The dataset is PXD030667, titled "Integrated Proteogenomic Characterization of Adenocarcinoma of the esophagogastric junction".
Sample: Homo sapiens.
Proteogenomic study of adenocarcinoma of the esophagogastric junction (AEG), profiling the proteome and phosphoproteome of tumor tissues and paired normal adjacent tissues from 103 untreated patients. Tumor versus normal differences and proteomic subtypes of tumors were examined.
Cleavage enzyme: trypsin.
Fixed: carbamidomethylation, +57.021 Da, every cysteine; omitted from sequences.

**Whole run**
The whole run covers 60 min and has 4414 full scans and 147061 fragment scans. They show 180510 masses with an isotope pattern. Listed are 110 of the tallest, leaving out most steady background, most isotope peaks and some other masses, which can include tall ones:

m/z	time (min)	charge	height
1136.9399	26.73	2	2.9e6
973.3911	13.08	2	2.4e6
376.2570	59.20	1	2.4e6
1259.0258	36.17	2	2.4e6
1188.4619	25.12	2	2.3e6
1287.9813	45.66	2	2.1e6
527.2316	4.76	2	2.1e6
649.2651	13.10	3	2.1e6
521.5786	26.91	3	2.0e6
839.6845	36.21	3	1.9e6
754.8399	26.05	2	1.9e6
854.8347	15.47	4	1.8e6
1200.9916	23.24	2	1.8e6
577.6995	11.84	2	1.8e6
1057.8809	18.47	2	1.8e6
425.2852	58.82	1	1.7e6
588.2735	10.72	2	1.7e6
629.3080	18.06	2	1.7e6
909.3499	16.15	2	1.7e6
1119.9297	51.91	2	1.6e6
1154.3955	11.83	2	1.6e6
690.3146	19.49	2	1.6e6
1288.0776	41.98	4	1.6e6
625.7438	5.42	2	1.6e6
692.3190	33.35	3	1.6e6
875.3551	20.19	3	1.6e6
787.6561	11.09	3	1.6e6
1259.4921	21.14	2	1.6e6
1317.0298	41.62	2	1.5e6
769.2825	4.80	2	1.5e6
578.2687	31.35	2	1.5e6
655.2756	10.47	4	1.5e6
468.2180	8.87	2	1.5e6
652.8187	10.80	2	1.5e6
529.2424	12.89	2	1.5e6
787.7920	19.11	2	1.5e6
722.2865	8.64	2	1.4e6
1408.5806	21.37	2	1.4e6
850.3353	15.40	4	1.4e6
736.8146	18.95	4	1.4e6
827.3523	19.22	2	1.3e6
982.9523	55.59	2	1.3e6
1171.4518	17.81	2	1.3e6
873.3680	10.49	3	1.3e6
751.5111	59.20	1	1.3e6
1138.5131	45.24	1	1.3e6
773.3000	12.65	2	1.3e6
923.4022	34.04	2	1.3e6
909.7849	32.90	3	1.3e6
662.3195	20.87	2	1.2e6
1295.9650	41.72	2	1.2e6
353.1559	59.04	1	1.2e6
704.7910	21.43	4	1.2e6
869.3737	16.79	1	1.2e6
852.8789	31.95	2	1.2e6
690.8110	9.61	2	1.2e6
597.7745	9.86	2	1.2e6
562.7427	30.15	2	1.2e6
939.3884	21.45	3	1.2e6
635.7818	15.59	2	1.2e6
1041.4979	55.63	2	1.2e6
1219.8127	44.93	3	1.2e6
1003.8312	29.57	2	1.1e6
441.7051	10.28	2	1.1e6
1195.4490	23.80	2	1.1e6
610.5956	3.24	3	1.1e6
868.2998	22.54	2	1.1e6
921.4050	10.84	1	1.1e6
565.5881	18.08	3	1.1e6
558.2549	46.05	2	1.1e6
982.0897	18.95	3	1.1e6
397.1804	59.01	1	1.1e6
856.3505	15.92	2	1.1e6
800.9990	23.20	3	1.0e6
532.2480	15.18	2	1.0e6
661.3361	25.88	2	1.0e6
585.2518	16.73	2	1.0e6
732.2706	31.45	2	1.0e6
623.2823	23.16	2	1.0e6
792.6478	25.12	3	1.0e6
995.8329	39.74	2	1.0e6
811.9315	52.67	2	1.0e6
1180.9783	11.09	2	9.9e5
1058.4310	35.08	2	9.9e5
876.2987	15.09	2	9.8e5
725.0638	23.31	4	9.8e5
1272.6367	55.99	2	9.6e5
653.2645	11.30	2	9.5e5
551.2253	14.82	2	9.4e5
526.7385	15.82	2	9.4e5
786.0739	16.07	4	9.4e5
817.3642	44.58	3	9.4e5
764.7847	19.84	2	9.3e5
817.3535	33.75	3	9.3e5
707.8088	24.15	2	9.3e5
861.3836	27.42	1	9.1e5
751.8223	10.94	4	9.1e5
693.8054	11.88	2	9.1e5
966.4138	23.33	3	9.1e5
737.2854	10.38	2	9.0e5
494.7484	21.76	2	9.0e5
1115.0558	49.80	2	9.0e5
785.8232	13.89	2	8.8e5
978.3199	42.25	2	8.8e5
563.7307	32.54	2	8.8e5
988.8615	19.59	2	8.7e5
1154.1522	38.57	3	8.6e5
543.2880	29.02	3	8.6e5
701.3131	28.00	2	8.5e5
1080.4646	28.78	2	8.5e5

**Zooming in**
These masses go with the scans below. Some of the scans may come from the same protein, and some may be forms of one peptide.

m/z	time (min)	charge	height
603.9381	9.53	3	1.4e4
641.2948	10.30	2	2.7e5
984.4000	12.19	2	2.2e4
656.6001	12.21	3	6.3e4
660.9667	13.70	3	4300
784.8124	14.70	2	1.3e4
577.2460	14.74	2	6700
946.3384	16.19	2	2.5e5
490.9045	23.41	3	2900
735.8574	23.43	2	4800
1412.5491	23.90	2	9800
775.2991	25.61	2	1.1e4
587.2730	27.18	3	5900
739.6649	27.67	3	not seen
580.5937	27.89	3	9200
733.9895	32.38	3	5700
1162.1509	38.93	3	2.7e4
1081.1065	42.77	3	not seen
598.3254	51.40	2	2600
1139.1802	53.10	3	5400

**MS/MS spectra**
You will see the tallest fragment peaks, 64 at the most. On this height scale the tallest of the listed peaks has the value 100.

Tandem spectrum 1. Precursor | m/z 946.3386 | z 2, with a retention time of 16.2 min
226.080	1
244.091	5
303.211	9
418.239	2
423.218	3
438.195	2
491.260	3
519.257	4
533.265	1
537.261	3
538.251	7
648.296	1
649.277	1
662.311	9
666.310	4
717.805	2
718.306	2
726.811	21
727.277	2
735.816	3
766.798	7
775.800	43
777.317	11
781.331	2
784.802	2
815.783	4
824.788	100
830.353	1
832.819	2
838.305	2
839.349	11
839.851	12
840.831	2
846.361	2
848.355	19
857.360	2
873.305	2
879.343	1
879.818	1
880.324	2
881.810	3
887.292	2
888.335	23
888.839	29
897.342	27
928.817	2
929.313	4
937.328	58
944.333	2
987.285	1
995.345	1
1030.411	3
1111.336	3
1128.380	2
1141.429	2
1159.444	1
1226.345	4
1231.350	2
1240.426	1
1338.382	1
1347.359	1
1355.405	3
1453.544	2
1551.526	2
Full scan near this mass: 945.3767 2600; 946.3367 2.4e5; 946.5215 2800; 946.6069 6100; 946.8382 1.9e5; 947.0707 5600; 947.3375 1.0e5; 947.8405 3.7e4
Proposed peptide: ENPPVEDS[Phospho]S[Phospho]DEDDKR
Confidence in the match: confident
Peaks accounted for:
b(2)-H2O	226.080
b(2)	244.091
y(2)	303.211
y(3)	418.239
b(4)	438.195
b(5)-H2O	519.257
y(4)	533.265
b(5)	537.261
int(PPVED)	538.251
b(6)-H2O	648.296
b(6)-NH3	649.277
y(5)	662.311
b(6)	666.310
y(12)-H3PO4(2+)	727.277
y(13)-H3PO4(2+)	775.800
b(7)	781.331
y(13)-H2O(2+)	815.783
y(13)(2+)	824.788
y(14)-H3PO4(2+)	832.819
y(7)-H3PO4	846.361
y(14)-NH3(2+)	873.305
y(14)(2+)	881.810
parent-H3PO4(2+)	897.342
parent-H2O(2+)	937.328
y(7)	944.333
y(8)	1111.336
y(9)-H3PO4	1128.380
y(9)	1226.345
y(10)-NH3	1338.382
y(10)	1355.405
y(12)-H3PO4	1453.544
y(12)	1551.526

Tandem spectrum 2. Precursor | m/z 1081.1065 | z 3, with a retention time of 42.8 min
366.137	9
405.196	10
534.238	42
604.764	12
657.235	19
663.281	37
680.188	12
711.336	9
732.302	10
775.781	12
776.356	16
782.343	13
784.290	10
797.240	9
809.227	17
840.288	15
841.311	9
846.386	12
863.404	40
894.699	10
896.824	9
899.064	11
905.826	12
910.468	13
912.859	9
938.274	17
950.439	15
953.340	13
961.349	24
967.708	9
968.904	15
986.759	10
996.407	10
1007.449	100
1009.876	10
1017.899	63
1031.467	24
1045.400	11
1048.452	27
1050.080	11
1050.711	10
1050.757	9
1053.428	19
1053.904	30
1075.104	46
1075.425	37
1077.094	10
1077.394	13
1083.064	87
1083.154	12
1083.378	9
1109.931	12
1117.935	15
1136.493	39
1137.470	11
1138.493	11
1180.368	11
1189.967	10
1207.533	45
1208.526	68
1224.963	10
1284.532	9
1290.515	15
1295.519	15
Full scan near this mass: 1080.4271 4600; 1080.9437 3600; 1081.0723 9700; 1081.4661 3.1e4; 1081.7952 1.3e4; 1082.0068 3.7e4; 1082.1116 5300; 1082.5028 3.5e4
Proposed peptide: S[Phospho]APDGGDEENQEQLQDQIAEGSSIEEEEK
Confidence in the match: confident
Peaks accounted for:
y(3)	405.196
y(4)	534.238
y(5)	663.281
b(7)	680.188
y(6)	776.356
y(14)(2+)	782.343
b(8)	809.227
b(9)-H3PO4	840.288
y(15)(2+)	846.386
y(7)	863.404
b(9)	938.274
y(8)	950.439
y(9)	1007.449
y(18)(2+)	1031.467
parent-H3PO4(3+)	1048.452
parent-H2O(3+)	1075.104
parent-NH3(3+)	1075.425
y(10)	1136.493
b(11)	1180.368
y(11)	1207.533
y(21)-NH3(2+)	1208.526

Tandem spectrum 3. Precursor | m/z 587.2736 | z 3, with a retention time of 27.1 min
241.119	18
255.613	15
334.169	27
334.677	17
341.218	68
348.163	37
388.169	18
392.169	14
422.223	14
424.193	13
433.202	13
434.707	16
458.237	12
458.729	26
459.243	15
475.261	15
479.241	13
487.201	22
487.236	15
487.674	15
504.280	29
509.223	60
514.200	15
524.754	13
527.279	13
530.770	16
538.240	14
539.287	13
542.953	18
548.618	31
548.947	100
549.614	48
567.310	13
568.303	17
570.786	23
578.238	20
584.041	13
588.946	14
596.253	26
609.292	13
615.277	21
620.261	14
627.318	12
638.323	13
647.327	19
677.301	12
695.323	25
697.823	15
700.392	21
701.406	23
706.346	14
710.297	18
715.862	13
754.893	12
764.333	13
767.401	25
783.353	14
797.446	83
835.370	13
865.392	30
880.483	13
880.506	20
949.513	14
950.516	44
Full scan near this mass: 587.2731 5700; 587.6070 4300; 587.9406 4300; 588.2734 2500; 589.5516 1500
Proposed peptide: HAYHSVST[Phospho]PPVYPPK
Confidence in the match: possible
Alternatives: HAYHSVS[Phospho]TPPVYPPK - unlikely
The site of the modification is ambiguous.
Fragments explained for the first candidate:
y(3)	341.218
b(6)(2+)	348.163
b(8)-H3PO4(2+)	433.202
y(4)	504.280
b(4)	509.223
b(5)-H2O	578.238
b(5)	596.253
b(6)-H2O	677.301
b(6)	695.323
y(6)	700.392
b(12)(2+)	710.297
b(7)-H2O	764.333
y(7)	797.446
b(8)-H3PO4	865.392
y(8)-H3PO4	880.483

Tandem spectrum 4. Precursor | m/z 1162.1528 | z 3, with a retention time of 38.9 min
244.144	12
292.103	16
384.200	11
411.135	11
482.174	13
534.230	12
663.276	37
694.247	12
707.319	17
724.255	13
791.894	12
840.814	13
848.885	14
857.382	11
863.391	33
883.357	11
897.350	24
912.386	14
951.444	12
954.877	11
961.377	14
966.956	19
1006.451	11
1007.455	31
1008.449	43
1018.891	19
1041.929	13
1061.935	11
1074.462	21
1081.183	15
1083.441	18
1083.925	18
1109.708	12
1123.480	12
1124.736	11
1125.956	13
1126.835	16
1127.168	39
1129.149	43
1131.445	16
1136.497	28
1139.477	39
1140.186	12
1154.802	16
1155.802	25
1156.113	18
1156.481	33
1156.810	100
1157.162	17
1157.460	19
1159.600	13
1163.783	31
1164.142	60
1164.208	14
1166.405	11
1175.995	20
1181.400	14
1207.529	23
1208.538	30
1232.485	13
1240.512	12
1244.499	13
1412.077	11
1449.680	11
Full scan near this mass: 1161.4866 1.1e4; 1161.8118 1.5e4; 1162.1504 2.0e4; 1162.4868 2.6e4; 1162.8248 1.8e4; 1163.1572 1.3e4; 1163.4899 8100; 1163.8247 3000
Against scan 2, the neutral mass is about 243.14 Da heavier. Shared peaks include scan 2's y(4), y(5), y(7), y(9), y(10) and y(11). Moved by the same mass: that scan's b(9) to 1181.400 (b(11) here).
Proposed peptide: S[Phospho]RSAPDGGDEENQEQLQDQIAEGSSIEEEEK
Confidence in the match: likely
Alternatives: SRS[Phospho]APDGGDEENQEQLQDQIAEGSSIEEEEK - unlikely
The site of the modification is ambiguous.
Fragments explained for the first candidate:
b(4)-H3PO4	384.200
b(3)	411.135
b(4)	482.174
y(4)	534.230
y(5)	663.276
b(6)	694.247
b(15)(2+)	840.814
y(7)	863.391
b(16)(2+)	897.350
b(17)-H3PO4(2+)	912.386
b(17)(2+)	961.377
y(17)(2+)	966.956
y(9)	1007.455
b(18)(2+)	1018.891
b(11)-H3PO4	1083.441
y(10)	1136.497
b(20)(2+)	1139.477
parent-NH3(3+)	1156.481
parent-NH3(3+) isotope	1156.810
b(11)	1181.400
y(11)	1207.529
y(21)-NH3(2+)	1208.538

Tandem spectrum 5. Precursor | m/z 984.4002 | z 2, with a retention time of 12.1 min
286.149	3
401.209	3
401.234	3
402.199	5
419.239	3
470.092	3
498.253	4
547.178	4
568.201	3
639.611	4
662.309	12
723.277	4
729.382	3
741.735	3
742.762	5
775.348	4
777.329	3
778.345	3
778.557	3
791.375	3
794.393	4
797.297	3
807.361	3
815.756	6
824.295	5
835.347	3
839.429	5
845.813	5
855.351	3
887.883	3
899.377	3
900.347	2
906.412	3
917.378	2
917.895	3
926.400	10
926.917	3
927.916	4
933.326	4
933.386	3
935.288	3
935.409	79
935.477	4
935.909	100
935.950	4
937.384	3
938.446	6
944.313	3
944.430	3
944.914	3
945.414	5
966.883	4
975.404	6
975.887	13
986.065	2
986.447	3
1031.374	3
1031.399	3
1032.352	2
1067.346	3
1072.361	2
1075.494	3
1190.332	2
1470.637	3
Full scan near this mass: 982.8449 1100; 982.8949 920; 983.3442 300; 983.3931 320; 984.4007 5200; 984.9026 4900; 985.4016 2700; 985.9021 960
Proposed peptide: RENPPVEDS[Phospho]SDEDDKR
Confidence in the match: possible
Alternatives: RENPPVEDSS[Phospho]DEDDKR - unlikely
The site of the modification is ambiguous.
Fragments explained for the first candidate:
b(2)	286.149
y(3)-NH3	401.209
y(5)	662.309
y(6)	777.329
b(14)-H2O(2+)	824.295
y(8)-H3PO4	933.386
parent-H3PO4(2+)	935.409
parent-H3PO4(2+) isotope	935.909
parent-H2O(2+)	975.404
parent-NH3(2+)	975.887
y(8)	1031.374
y(13)-H3PO4	1470.637

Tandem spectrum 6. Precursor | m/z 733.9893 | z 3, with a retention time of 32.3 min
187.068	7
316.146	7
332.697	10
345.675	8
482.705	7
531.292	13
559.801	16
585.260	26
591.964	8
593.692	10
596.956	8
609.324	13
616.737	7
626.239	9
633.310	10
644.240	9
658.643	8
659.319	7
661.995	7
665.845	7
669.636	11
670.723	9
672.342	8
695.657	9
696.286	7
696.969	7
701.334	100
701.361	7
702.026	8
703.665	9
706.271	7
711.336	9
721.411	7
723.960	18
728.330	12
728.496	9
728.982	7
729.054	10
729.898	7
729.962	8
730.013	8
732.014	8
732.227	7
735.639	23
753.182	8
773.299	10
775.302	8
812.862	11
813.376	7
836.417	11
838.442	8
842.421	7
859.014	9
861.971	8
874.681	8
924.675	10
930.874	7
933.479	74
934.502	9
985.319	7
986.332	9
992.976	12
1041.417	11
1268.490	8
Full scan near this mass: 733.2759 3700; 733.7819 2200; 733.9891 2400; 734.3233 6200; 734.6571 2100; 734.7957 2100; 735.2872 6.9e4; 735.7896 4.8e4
Proposed peptide: [Gln->pyro-Glu]-QDGES[Phospho]YKNPGKPDGVNYIR
Confidence in the match: likely
Alternatives: [Gln->pyro-Glu]-QDGESY[Phospho]KNPGKPDGVNYIR - unlikely
The site of the modification is ambiguous.
Fragments explained for the first candidate:
y(5)(2+)	332.697
y(9)(2+)	531.292
y(10)(2+)	559.801
b(11)-H3PO4(2+)	585.260
y(17)(3+)	658.643
parent-H3PO4(3+)	701.334
y(6)	721.411
parent-NH3(3+)	728.330
b(7)-H3PO4	773.299
y(7)	836.417
y(8)	933.479
b(8)	985.319
b(10)-H3PO4	1041.417

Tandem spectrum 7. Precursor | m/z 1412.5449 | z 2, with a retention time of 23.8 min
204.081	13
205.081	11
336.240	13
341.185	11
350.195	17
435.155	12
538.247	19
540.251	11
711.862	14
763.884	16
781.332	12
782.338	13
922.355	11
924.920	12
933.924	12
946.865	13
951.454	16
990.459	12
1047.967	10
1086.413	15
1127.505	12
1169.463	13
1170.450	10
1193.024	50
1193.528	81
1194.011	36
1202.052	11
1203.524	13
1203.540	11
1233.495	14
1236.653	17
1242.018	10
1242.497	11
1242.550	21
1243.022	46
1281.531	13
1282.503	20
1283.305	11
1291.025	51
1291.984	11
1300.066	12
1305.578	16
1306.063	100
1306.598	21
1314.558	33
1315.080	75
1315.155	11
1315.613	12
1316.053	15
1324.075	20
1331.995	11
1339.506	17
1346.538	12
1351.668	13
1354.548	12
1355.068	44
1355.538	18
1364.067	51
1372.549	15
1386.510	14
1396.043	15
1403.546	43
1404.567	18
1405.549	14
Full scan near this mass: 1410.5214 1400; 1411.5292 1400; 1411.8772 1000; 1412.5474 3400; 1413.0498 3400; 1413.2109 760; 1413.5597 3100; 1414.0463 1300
Proposed peptide: ENPPVEDSS[Phospho]DEDDKRNQGNLY[Phospho]DK
Confidence in the match: unlikely
Alternatives: ENPPVEDS[Phospho]SDEDDKRNQGNLY[Phospho]DK - unlikely; ENPPVEDS[Phospho]S[Phospho]DEDDKRNQGNLYDK - unlikely
The site of the modification is ambiguous.
Fragments explained for the first candidate:
b(7)	781.332
y(20)-H2O(2+)	1233.495
y(21)-H3PO4(2+)	1242.018
y(20)(2+)	1242.497
y(21)-NH3(2+)	1282.503
y(21)(2+)	1291.025
y(10)	1315.613
b(22)(2+)	1339.506
parent-H2O(2+)	1403.546

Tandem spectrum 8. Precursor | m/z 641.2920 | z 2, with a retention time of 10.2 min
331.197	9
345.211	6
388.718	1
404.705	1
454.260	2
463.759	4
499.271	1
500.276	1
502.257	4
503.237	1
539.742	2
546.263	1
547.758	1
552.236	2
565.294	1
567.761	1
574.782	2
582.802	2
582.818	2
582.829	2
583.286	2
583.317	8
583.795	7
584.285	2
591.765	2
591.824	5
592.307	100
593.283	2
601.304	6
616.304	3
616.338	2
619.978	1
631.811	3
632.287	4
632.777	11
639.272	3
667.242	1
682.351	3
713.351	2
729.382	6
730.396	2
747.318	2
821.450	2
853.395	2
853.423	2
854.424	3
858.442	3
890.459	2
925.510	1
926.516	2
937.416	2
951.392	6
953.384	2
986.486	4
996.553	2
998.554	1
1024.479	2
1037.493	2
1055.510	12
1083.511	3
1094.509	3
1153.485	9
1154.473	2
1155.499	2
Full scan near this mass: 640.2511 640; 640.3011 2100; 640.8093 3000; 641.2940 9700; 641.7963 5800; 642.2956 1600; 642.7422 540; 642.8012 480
Proposed peptide: KS[Phospho]QENLGNPSK
Confidence in the match: confident
Peaks accounted for:
y(3)	331.197
y(5)	502.257
parent-H3PO4(2+)	592.307
parent-H2O(2+)	632.287
parent-NH3(2+)	632.777
b(5)	667.242
b(6)-H3PO4	682.351
y(7)	729.382
b(8)	951.392
y(9)	986.486
b(10)-H3PO4	1037.493
y(10)-H3PO4	1055.510
y(10)	1153.485

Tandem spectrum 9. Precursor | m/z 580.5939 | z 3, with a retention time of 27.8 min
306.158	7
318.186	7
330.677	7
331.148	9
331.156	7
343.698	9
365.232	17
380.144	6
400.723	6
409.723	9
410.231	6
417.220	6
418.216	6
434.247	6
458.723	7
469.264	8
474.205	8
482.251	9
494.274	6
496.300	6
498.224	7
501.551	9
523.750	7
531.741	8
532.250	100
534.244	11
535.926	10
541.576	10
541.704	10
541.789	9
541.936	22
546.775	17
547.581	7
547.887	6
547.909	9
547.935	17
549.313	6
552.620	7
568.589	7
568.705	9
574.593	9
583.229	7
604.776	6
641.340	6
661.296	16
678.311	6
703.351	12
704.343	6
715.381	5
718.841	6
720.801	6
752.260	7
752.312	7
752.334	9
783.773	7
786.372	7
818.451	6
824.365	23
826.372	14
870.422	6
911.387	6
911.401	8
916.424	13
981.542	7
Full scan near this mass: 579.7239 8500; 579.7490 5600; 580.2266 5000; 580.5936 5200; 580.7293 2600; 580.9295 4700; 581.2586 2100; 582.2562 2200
Proposed peptide: VHKPSS[Phospho]LSYEPEMR
Confidence in the match: likely
Alternatives: VHKPS[Phospho]SLSYEPEMR - unlikely; VHKPSSLS[Phospho]YEPEMR - unlikely
The site of the modification is ambiguous.
Fragments explained for the first candidate:
y(2)	306.158
y(5)(2+)	331.156
b(3)	365.232
int(SYE)	380.144
b(8)-H3PO4(2+)	409.723
b(8)(2+)	458.723
b(9)-NH3(2+)	531.741
y(4)	532.250
y(13)(3+)	547.581
parent-H3PO4(3+)	547.935
b(5)	549.313
parent-H2O(3+)	574.593
b(10)(2+)	604.776
y(5)	661.296
y(12)-H3PO4(2+)	703.351
y(12)(2+)	752.334
b(8)-H3PO4	818.451
y(6)	824.365
y(7)	911.387
b(8)	916.424

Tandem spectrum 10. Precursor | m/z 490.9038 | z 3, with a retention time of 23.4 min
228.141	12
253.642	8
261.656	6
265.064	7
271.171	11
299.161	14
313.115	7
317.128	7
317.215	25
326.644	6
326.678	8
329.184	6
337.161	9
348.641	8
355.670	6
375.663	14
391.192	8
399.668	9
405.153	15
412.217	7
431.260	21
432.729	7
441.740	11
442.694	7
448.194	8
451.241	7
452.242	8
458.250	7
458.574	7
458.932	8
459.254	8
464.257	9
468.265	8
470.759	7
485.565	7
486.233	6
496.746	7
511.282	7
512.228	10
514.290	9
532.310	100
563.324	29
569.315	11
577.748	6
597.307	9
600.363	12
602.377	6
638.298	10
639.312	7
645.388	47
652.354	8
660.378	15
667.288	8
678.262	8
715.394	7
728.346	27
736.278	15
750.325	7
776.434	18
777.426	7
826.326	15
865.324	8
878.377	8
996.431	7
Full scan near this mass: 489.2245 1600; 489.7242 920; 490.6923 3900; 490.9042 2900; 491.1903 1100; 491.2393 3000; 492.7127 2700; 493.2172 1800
Proposed peptide: RKS[Phospho]NEMITNLGK
Confidence in the match: confident
Peaks accounted for:
b(5)-H3PO4(2+)	299.161
y(3)	317.215
int(ITN)	329.184
b(6)-NH3(2+)	405.153
y(4)	431.260
parent-H3PO4(3+)	458.250
b(4)-H3PO4	468.265
b(8)-NH3(2+)	512.228
y(5)-H2O	514.290
y(5)	532.310
b(9)(2+)	577.748
b(5)-H3PO4	597.307
y(6)	645.388
b(5)-NH3	678.262
b(6)-H3PO4	728.346
y(7)	776.434
b(6)	826.326

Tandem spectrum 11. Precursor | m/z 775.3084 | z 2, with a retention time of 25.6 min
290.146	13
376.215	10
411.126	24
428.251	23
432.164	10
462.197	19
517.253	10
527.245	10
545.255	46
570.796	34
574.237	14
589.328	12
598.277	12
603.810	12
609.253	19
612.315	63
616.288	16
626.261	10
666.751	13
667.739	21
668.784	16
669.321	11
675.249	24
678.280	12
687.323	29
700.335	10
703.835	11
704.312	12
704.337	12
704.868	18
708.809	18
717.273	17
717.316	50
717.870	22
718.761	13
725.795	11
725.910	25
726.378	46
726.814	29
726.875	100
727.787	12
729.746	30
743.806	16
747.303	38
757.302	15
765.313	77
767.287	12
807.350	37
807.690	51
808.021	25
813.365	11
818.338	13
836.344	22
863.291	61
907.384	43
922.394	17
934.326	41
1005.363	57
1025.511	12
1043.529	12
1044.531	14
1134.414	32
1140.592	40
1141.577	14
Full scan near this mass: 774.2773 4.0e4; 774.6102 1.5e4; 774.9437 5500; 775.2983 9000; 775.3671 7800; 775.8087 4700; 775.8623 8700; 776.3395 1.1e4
Proposed peptide: LSSQEAASS[Phospho]FGDDR
Confidence in the match: probable
Peaks accounted for:
y(2)	290.146
y(4)	462.197
b(5)-H2O	527.245
b(5)	545.255
b(6)-H2O	598.277
y(5)	609.253
b(6)	616.288
y(12)-H3PO4(2+)	626.261
y(12)-NH3(2+)	666.751
b(7)-H2O	669.321
y(12)(2+)	675.249
y(6)-H3PO4	678.280
b(7)	687.323
y(13)(2+)	718.761
y(7)-H3PO4	765.313
y(8)-H3PO4	836.344
y(7)	863.291
y(9)-H3PO4	907.384
y(8)	934.326
y(9)	1005.363
y(10)	1134.414

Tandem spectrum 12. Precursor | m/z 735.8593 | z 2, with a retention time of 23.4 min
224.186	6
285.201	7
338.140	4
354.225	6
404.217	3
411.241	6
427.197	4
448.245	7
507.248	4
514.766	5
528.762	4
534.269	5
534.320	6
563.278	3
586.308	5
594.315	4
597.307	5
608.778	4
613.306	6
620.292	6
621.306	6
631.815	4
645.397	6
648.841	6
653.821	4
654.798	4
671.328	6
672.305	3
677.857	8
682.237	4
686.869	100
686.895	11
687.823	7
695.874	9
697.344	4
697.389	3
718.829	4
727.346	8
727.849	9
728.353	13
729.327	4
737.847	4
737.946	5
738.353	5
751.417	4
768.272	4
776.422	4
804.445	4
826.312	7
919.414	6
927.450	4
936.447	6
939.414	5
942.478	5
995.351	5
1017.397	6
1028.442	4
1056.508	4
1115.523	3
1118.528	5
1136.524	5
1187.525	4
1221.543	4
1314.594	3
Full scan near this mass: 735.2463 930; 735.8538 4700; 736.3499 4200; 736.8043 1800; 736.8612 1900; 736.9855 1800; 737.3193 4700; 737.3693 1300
The same neutral mass as scan 10, at another charge and at about the same time. Shared peaks include that scan's b(6), y(6) and y(7).
Proposed peptide: RKS[Phospho]NEMITNLGK
Confidence in the match: confident
Peaks accounted for:
b(2)	285.201
b(3)-H3PO4	354.225
b(9)-H3PO4(2+)	528.762
b(5)-H3PO4	597.307
y(6)	645.397
parent-H3PO4(2+)	686.869
parent-NH3(2+)	727.346
parent-NH3(2+) isotope	727.849
b(6)-H3PO4	728.353
y(7)	776.422
b(6)	826.312
b(7)	939.414
b(8)-H3PO4	942.478
b(9)-H3PO4	1056.508
y(11)	1314.594

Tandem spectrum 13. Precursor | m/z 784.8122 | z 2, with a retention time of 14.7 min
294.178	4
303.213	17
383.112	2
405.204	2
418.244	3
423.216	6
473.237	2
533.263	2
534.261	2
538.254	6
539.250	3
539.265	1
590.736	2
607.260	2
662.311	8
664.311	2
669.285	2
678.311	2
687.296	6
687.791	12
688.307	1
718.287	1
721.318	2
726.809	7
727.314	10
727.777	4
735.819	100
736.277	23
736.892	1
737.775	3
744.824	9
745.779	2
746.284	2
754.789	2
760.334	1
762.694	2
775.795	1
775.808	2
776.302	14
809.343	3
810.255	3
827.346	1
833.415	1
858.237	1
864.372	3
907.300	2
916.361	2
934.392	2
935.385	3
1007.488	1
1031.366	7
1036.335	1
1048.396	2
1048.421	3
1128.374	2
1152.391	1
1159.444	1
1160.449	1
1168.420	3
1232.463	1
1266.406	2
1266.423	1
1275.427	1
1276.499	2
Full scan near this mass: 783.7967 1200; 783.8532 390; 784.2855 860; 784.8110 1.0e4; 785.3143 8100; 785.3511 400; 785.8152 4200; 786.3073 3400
Against scan 1, this peptide measures about 323.05 Da lighter. Recurring here: that scan's y(2), y(3), y(4) and y(5).
Proposed peptide: PPVEDS[Phospho]SDEDDKR
Confidence in the match: probable
Alternatives: PPVEDSS[Phospho]DEDDKR - unlikely
The site of the modification is ambiguous.
Fragments explained for the first candidate:
b(3)	294.178
y(2)	303.213
b(4)-H2O	405.204
y(3)	418.244
b(4)	423.216
y(4)	533.263
b(5)	538.254
b(6)-H3PO4	607.260
y(5)	662.311
y(12)-H3PO4(2+)	687.296
y(12)-NH3(2+)	727.777
parent-H3PO4(2+)	735.819
y(12)(2+)	736.277
parent-H2O(2+)	775.808
parent-NH3(2+)	776.302
b(8)-H3PO4	809.343
y(7)	864.372
b(8)	907.300
y(8)	1031.366
b(9)	1036.335
y(9)-H3PO4	1048.421
y(9)-H2O	1128.374
b(11)-H3PO4	1168.420
b(11)	1266.406
y(10)	1275.427
y(11)-H3PO4	1276.499

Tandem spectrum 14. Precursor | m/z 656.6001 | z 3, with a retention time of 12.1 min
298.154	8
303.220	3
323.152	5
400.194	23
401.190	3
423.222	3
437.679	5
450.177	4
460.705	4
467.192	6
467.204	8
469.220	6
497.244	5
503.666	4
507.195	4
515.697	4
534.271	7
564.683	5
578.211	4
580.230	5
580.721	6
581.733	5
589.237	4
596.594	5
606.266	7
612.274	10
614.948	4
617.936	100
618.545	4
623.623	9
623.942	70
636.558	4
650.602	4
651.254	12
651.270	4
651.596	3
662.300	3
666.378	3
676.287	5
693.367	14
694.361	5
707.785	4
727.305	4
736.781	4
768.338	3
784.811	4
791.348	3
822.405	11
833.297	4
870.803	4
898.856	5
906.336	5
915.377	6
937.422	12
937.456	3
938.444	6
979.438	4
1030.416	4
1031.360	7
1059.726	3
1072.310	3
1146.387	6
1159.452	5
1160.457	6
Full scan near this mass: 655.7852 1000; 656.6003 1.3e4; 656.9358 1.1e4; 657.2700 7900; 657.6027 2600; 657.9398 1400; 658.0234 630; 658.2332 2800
Relative to scan 13, this peptide measures about 399.17 Da heavier. Shared peaks include that scan's y(5) and y(8). Moved by the same mass: that scan's b(5) to 937.422 (b(8) here).
Proposed peptide: RENPPVEDSS[Phospho]DEDDKR
Confidence in the match: likely
Alternatives: RENPPVEDS[Phospho]SDEDDKR - unlikely
The site of the modification is ambiguous.
Fragments explained for the first candidate:
b(3)	400.194
int(PPVE)	423.222
b(8)-NH3(2+)	460.705
y(8)-H3PO4(2+)	467.204
b(8)(2+)	469.220
b(4)	497.244
y(9)-H2O(2+)	564.683
y(10)-H3PO4(2+)	589.237
parent-H3PO4(3+)	623.942
parent-H2O(3+)	650.602
y(5)	662.300
b(6)	693.367
y(13)(2+)	784.811
b(7)	822.405
b(14)(2+)	833.297
y(15)(2+)	906.336
b(8)	937.422
y(8)	1031.360
y(9)	1146.387

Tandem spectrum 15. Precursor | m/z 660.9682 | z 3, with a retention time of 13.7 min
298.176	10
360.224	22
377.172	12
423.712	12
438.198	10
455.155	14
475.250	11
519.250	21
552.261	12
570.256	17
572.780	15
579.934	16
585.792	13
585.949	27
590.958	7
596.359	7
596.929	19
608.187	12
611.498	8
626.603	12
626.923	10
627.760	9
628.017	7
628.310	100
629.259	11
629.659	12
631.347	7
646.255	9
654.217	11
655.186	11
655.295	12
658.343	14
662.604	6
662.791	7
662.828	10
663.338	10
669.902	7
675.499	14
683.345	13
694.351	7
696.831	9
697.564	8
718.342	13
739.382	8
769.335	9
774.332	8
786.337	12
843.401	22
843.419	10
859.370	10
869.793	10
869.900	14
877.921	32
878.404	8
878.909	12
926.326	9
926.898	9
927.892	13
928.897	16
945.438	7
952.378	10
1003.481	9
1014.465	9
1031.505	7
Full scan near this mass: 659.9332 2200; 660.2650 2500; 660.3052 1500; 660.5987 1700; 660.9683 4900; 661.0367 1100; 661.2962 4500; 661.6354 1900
Proposed peptide: KSQENLGNPS[Phospho]KNEDNVK
Confidence in the match: possible
Alternatives: KS[Phospho]QENLGNPSKNEDNVK - unlikely
The site of the modification is ambiguous.
Fragments explained for the first candidate:
y(3)	360.224
y(7)(2+)	423.712
y(4)	475.250
b(10)-H3PO4(2+)	519.250
b(5)-NH3	570.256
parent-H3PO4(3+)	628.310
parent-NH3(3+)	655.295
b(6)-NH3	683.345
y(6)	718.342
b(7)-H2O	739.382
b(15)-H2O(2+)	859.370
y(16)-H3PO4(2+)	877.921
y(16)(2+)	926.898

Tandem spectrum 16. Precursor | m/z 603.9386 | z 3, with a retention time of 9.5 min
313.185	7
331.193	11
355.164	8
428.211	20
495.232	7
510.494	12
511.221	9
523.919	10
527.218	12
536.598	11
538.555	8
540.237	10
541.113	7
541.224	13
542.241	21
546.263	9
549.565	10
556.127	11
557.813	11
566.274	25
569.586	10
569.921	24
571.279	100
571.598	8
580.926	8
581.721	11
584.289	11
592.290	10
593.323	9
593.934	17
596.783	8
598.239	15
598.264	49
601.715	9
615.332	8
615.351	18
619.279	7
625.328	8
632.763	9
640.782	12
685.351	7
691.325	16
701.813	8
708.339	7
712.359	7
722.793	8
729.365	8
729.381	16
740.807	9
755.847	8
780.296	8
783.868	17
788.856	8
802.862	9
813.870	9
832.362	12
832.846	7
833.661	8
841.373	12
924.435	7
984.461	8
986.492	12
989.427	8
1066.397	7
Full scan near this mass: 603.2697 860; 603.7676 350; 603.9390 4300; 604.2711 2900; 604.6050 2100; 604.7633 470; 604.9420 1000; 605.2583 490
Relative to scan 8, this peptide measures about 528.22 Da heavier. The peaks in common include scan 8's y(3), y(7) and y(9).
Proposed peptide: NEERKS[Phospho]QENLGNPSK
Confidence in the match: confident
Peaks accounted for:
y(3)-H2O	313.185
y(3)	331.193
y(4)-NH3	428.211
b(4)-H2O	511.221
b(8)(2+)	541.224
parent-H3PO4(3+)	571.279
b(9)(2+)	598.239
parent-NH3(3+)	598.264
y(6)	615.351
b(12)-H3PO4(2+)	691.325
y(7)-NH3	712.359
y(7)	729.381
y(13)(2+)	783.868
b(13)(2+)	788.856
b(14)(2+)	832.362
y(9)	986.492

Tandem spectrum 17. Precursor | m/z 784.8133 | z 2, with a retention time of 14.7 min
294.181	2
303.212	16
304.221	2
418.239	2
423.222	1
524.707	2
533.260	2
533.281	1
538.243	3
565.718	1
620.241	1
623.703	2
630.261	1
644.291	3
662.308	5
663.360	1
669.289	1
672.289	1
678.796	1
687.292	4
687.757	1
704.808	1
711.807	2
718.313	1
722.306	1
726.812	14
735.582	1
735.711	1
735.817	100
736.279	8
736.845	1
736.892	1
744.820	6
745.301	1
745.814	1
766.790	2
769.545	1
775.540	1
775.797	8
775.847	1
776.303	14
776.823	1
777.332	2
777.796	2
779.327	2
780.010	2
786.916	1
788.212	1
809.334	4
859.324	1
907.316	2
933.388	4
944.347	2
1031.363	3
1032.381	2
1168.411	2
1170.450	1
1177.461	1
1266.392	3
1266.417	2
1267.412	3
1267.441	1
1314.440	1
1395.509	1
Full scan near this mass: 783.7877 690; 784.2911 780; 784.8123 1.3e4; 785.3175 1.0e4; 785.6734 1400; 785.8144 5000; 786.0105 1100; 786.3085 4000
The same precursor as scan 13 and at about the same time. A modification may sit on another residue here, which would move the fragments between the two sites. Shared peaks include that scan's b(8), b(11), y(2), y(3), y(4), y(5), y(8) and y(12)(2+).
Proposed peptide: PPVEDSS[Phospho]DEDDKR
Confidence in the match: possible
Alternatives: PPVEDS[Phospho]SDEDDKR - possible
The site of the modification is ambiguous.
Fragments explained for the first candidate:
b(3)	294.181
y(2)	303.212
y(3)	418.239
b(4)	423.222
y(9)-H3PO4(2+)	524.707
y(4)	533.260
b(5)	538.243
y(5)-H2O	644.291
y(5)	662.308
y(12)-H3PO4(2+)	687.292
y(11)(2+)	687.757
parent-H3PO4(2+)	735.817
y(12)(2+)	736.279
parent-H2O(2+)	775.797
parent-NH3(2+)	776.303
y(6)	777.332
b(8)-H3PO4	809.334
b(8)	907.316
y(8)-H3PO4	933.388
y(7)	944.347
y(8)	1031.363
b(11)-H3PO4	1168.411
y(10)-H3PO4	1177.461
b(11)	1266.417
b(11) isotope	1267.412

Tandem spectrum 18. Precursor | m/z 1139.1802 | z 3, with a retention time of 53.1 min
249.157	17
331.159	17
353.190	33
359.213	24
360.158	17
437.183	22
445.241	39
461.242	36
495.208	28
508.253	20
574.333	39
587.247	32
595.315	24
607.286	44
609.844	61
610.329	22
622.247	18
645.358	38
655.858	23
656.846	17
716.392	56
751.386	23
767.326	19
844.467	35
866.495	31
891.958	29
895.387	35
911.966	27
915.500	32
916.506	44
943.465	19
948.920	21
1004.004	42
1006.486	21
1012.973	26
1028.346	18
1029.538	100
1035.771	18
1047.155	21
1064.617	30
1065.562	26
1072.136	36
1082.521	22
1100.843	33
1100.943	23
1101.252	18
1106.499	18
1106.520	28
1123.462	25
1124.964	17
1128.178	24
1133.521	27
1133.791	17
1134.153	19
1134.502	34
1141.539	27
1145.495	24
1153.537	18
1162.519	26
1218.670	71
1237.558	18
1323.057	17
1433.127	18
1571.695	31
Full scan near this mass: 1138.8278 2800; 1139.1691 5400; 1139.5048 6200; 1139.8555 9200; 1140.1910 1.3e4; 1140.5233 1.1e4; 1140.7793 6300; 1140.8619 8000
Proposed peptide: IYCVACQELDS[Phospho]DVDKDNPALNAQAALSQAR
Confidence in the match: probable
Peaks accounted for:
a(2)	249.157
b(3)	437.183
y(4)	461.242
y(5)	574.333
int(PALNAQ)	595.315
b(5)	607.286
y(6)	645.358
y(13)(2+)	655.858
y(7)	716.392
b(6)	767.326
y(8)	844.467
y(17)(2+)	891.958
b(7)	895.387
y(9)	915.500
y(10)	1029.538
y(20)(2+)	1082.521
parent-H3PO4(3+)	1106.520
parent-NH3(3+)	1133.521
b(22)-H3PO4(2+)	1237.558

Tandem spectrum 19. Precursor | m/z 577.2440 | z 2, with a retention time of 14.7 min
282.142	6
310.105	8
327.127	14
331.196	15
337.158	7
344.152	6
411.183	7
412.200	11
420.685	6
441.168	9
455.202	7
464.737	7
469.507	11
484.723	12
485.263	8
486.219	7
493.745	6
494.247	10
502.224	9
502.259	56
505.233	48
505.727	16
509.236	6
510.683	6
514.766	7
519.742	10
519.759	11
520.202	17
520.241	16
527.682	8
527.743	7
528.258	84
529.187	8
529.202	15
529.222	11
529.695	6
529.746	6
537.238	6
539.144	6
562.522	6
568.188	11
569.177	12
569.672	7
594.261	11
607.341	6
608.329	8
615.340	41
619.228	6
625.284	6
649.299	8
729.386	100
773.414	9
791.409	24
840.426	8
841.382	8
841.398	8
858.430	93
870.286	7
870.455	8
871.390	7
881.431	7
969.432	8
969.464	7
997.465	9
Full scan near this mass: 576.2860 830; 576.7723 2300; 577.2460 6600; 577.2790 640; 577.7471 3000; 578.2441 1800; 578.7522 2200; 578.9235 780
Relative to scan 8, the neutral mass is about 128.10 Da lighter. The peaks in common include that scan's y(3), y(5) and y(7). Moved by the same mass: that scan's b(5) to 539.144 (b(4) here).
Proposed peptide: S[Phospho]QENLGNPSK
Confidence in the match: confident
Peaks accounted for:
b(3)-H3PO4	327.127
y(3)	331.196
b(4)-H3PO4	441.168
y(9)(2+)	493.745
y(5)	502.259
parent-H3PO4(2+)	528.258
b(4)	539.144
y(6)	615.340
y(7)	729.386
y(8)-H2O	840.426
y(8)-NH3	841.398
y(8)	858.430
y(9)-NH3	969.464

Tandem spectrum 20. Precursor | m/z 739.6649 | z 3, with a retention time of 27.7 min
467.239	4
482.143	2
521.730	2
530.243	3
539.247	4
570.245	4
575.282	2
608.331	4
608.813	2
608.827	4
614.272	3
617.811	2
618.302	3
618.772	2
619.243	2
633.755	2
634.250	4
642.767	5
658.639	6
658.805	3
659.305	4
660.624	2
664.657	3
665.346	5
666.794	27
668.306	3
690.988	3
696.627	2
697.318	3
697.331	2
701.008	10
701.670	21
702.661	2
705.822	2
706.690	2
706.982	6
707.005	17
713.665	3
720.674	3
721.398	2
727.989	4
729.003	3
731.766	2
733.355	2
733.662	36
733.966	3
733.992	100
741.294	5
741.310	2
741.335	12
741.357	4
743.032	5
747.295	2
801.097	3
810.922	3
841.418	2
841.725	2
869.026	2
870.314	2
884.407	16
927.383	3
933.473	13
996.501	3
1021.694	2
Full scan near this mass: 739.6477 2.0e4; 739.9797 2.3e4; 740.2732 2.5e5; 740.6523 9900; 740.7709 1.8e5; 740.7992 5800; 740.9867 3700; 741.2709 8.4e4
Proposed peptide: QDGES[Phospho]YKNPGKPDGVNYIR
Confidence in the match: likely
Alternatives: QDGESY[Phospho]KNPGKPDGVNYIR - unlikely
The site of the modification is ambiguous.
Fragments explained for the first candidate:
y(8)(2+)	467.239
y(11)(2+)	608.331
b(11)-H2O(2+)	633.755
b(11)-NH3(2+)	634.250
b(11)(2+)	642.767
y(17)(3+)	658.639
y(12)(2+)	665.346
parent-H3PO4(3+)	707.005
y(6)	721.398
parent-H2O(3+)	733.662
parent-NH3(3+)	733.992
y(14)(2+)	810.922
y(8)	933.473

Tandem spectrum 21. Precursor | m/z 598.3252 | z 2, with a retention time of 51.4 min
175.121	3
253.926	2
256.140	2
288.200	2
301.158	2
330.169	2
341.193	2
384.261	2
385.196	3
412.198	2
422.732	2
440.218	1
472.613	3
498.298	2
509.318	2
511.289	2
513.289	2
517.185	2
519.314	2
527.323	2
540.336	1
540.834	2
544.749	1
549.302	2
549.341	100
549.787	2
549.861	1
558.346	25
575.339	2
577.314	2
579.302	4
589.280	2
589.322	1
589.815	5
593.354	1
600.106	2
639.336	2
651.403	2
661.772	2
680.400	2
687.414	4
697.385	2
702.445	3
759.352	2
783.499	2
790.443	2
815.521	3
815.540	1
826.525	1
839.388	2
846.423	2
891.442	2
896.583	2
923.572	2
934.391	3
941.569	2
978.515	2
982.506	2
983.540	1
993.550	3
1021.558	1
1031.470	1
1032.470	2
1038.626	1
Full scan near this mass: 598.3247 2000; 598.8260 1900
Proposed peptide: RGS[Phospho]LITSLLR
Confidence in the match: likely
Alternatives: RGSLITS[Phospho]LLR - unlikely; RGSLIT[Phospho]SLLR - unlikely
The site of the modification is ambiguous.
Fragments explained for the first candidate:
y(1)	175.121
y(2)	288.200
y(3)-NH3	384.261
b(5)-H3PO4	509.318
b(9)(2+)	511.289
parent-H3PO4(2+)	549.341
b(5)-H2O	589.280
parent-H2O(2+)	589.322
parent-NH3(2+)	589.815
y(6)	702.445
y(7)	815.540
b(8)-NH3	891.442
b(9)-H3PO4	923.572
y(9)-H3PO4	941.569
a(9)	993.550
b(9)	1021.558

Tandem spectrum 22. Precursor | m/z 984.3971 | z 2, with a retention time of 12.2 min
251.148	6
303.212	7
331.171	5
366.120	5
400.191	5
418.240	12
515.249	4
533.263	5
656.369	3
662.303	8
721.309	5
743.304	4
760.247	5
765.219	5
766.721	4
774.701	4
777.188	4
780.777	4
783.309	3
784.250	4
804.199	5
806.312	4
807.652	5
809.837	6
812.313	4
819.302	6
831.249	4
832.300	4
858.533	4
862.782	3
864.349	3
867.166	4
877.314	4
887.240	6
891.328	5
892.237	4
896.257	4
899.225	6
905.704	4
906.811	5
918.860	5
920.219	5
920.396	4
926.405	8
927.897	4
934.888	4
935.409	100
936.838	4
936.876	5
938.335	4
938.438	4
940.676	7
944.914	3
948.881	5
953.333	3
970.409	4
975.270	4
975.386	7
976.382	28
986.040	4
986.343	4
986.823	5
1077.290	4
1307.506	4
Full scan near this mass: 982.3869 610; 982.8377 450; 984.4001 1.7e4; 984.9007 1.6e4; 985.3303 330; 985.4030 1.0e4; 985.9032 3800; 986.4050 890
Compared with scan 1, this peptide measures about 76.12 Da heavier. The peaks in common include that scan's y(2), y(3), y(4) and y(5).
Proposed peptide: RENPPVEDS[Phospho]SDEDDKR
Confidence in the match: likely
Alternatives: RENPPVEDSS[Phospho]DEDDKR - unlikely
The site of the modification is ambiguous.
Fragments explained for the first candidate:
y(2)	303.212
b(3)	400.191
y(3)	418.240
y(4)-H2O	515.249
y(4)	533.263
y(5)	662.303
y(7)	864.349
b(8)-NH3	920.396
parent-H3PO4(2+)	935.409
parent-H2O(2+)	975.386

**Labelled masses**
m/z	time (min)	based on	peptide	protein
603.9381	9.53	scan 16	NEERKS[Phospho]QENLGNPSK	FAM234A
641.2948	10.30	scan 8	KS[Phospho]QENLGNPSK	FAM234A
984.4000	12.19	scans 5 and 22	RENPPVEDS[Phospho]SDEDDKR (site uncertain)	STT3B
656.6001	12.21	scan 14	RENPPVEDSS[Phospho]DEDDKR (site uncertain)	STT3B
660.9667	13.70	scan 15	KSQENLGNPS[Phospho]KNEDNVK (site uncertain)	FAM234A
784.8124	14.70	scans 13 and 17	PPVEDS[Phospho]SDEDDKR (site uncertain)	STT3B
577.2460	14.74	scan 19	S[Phospho]QENLGNPSK	FAM234A
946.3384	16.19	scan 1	ENPPVEDS[Phospho]S[Phospho]DEDDKR	STT3B
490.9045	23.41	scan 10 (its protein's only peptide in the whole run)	RKS[Phospho]NEMITNLGK	TRMT1L (rests on one peptide)
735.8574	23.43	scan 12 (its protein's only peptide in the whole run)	RKS[Phospho]NEMITNLGK	TRMT1L (rests on one peptide)
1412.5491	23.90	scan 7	ENPPVEDSS[Phospho]DEDDKRNQGNLY[Phospho]DK (only a guess)	STT3B, if the peptide is right
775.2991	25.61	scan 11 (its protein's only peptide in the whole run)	LSSQEAASS[Phospho]FGDDR	PCCA (rests on one peptide)
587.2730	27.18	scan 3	HAYHSVST[Phospho]PPVYPPK (site uncertain)	WDFY3
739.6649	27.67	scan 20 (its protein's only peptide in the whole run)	QDGES[Phospho]YKNPGKPDGVNYIR (site uncertain)	JAM3 (rests on one peptide)
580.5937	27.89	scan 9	VHKPSS[Phospho]LSYEPEMR (site uncertain)	WDFY3
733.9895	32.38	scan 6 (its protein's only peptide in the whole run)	[Gln->pyro-Glu]-QDGES[Phospho]YKNPGKPDGVNYIR (site uncertain)	JAM3 (rests on one peptide)
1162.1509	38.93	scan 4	S[Phospho]RSAPDGGDEENQEQLQDQIAEGSSIEEEEK (site uncertain)	WDFY3
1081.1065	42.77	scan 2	S[Phospho]APDGGDEENQEQLQDQIAEGSSIEEEEK	WDFY3
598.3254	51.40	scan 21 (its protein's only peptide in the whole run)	RGS[Phospho]LITSLLR (site uncertain)	TP53I3 (rests on one peptide)
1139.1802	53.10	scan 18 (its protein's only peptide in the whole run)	IYCVACQELDS[Phospho]DVDKDNPALNAQAALSQAR	ZNRD2 (rests on one peptide)

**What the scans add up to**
- Scans 1, 5, 13, 14, 17 and 22: 3 peptides of Dolichyl-diphosphooligosaccharide--protein glycosyltransferase subunit STT3B (STT3B, Q8TCJ2). These scans cover residues 490-505 of its 826 residues. Scan 7 may belong here too.
- Scans 2, 3, 4 and 9: 4 peptides of WD repeat and FYVE domain-containing protein 3 (WDFY3, Q8IZQ1). These scans cover residues 811-825, 965-978 and 2490-2520 of its 3526 residues.
- Scans 8, 15, 16 and 19: 4 peptides of Protein FAM234A (FAM234A, Q9H0X4). These scans cover residues 16-36 of its 552 residues.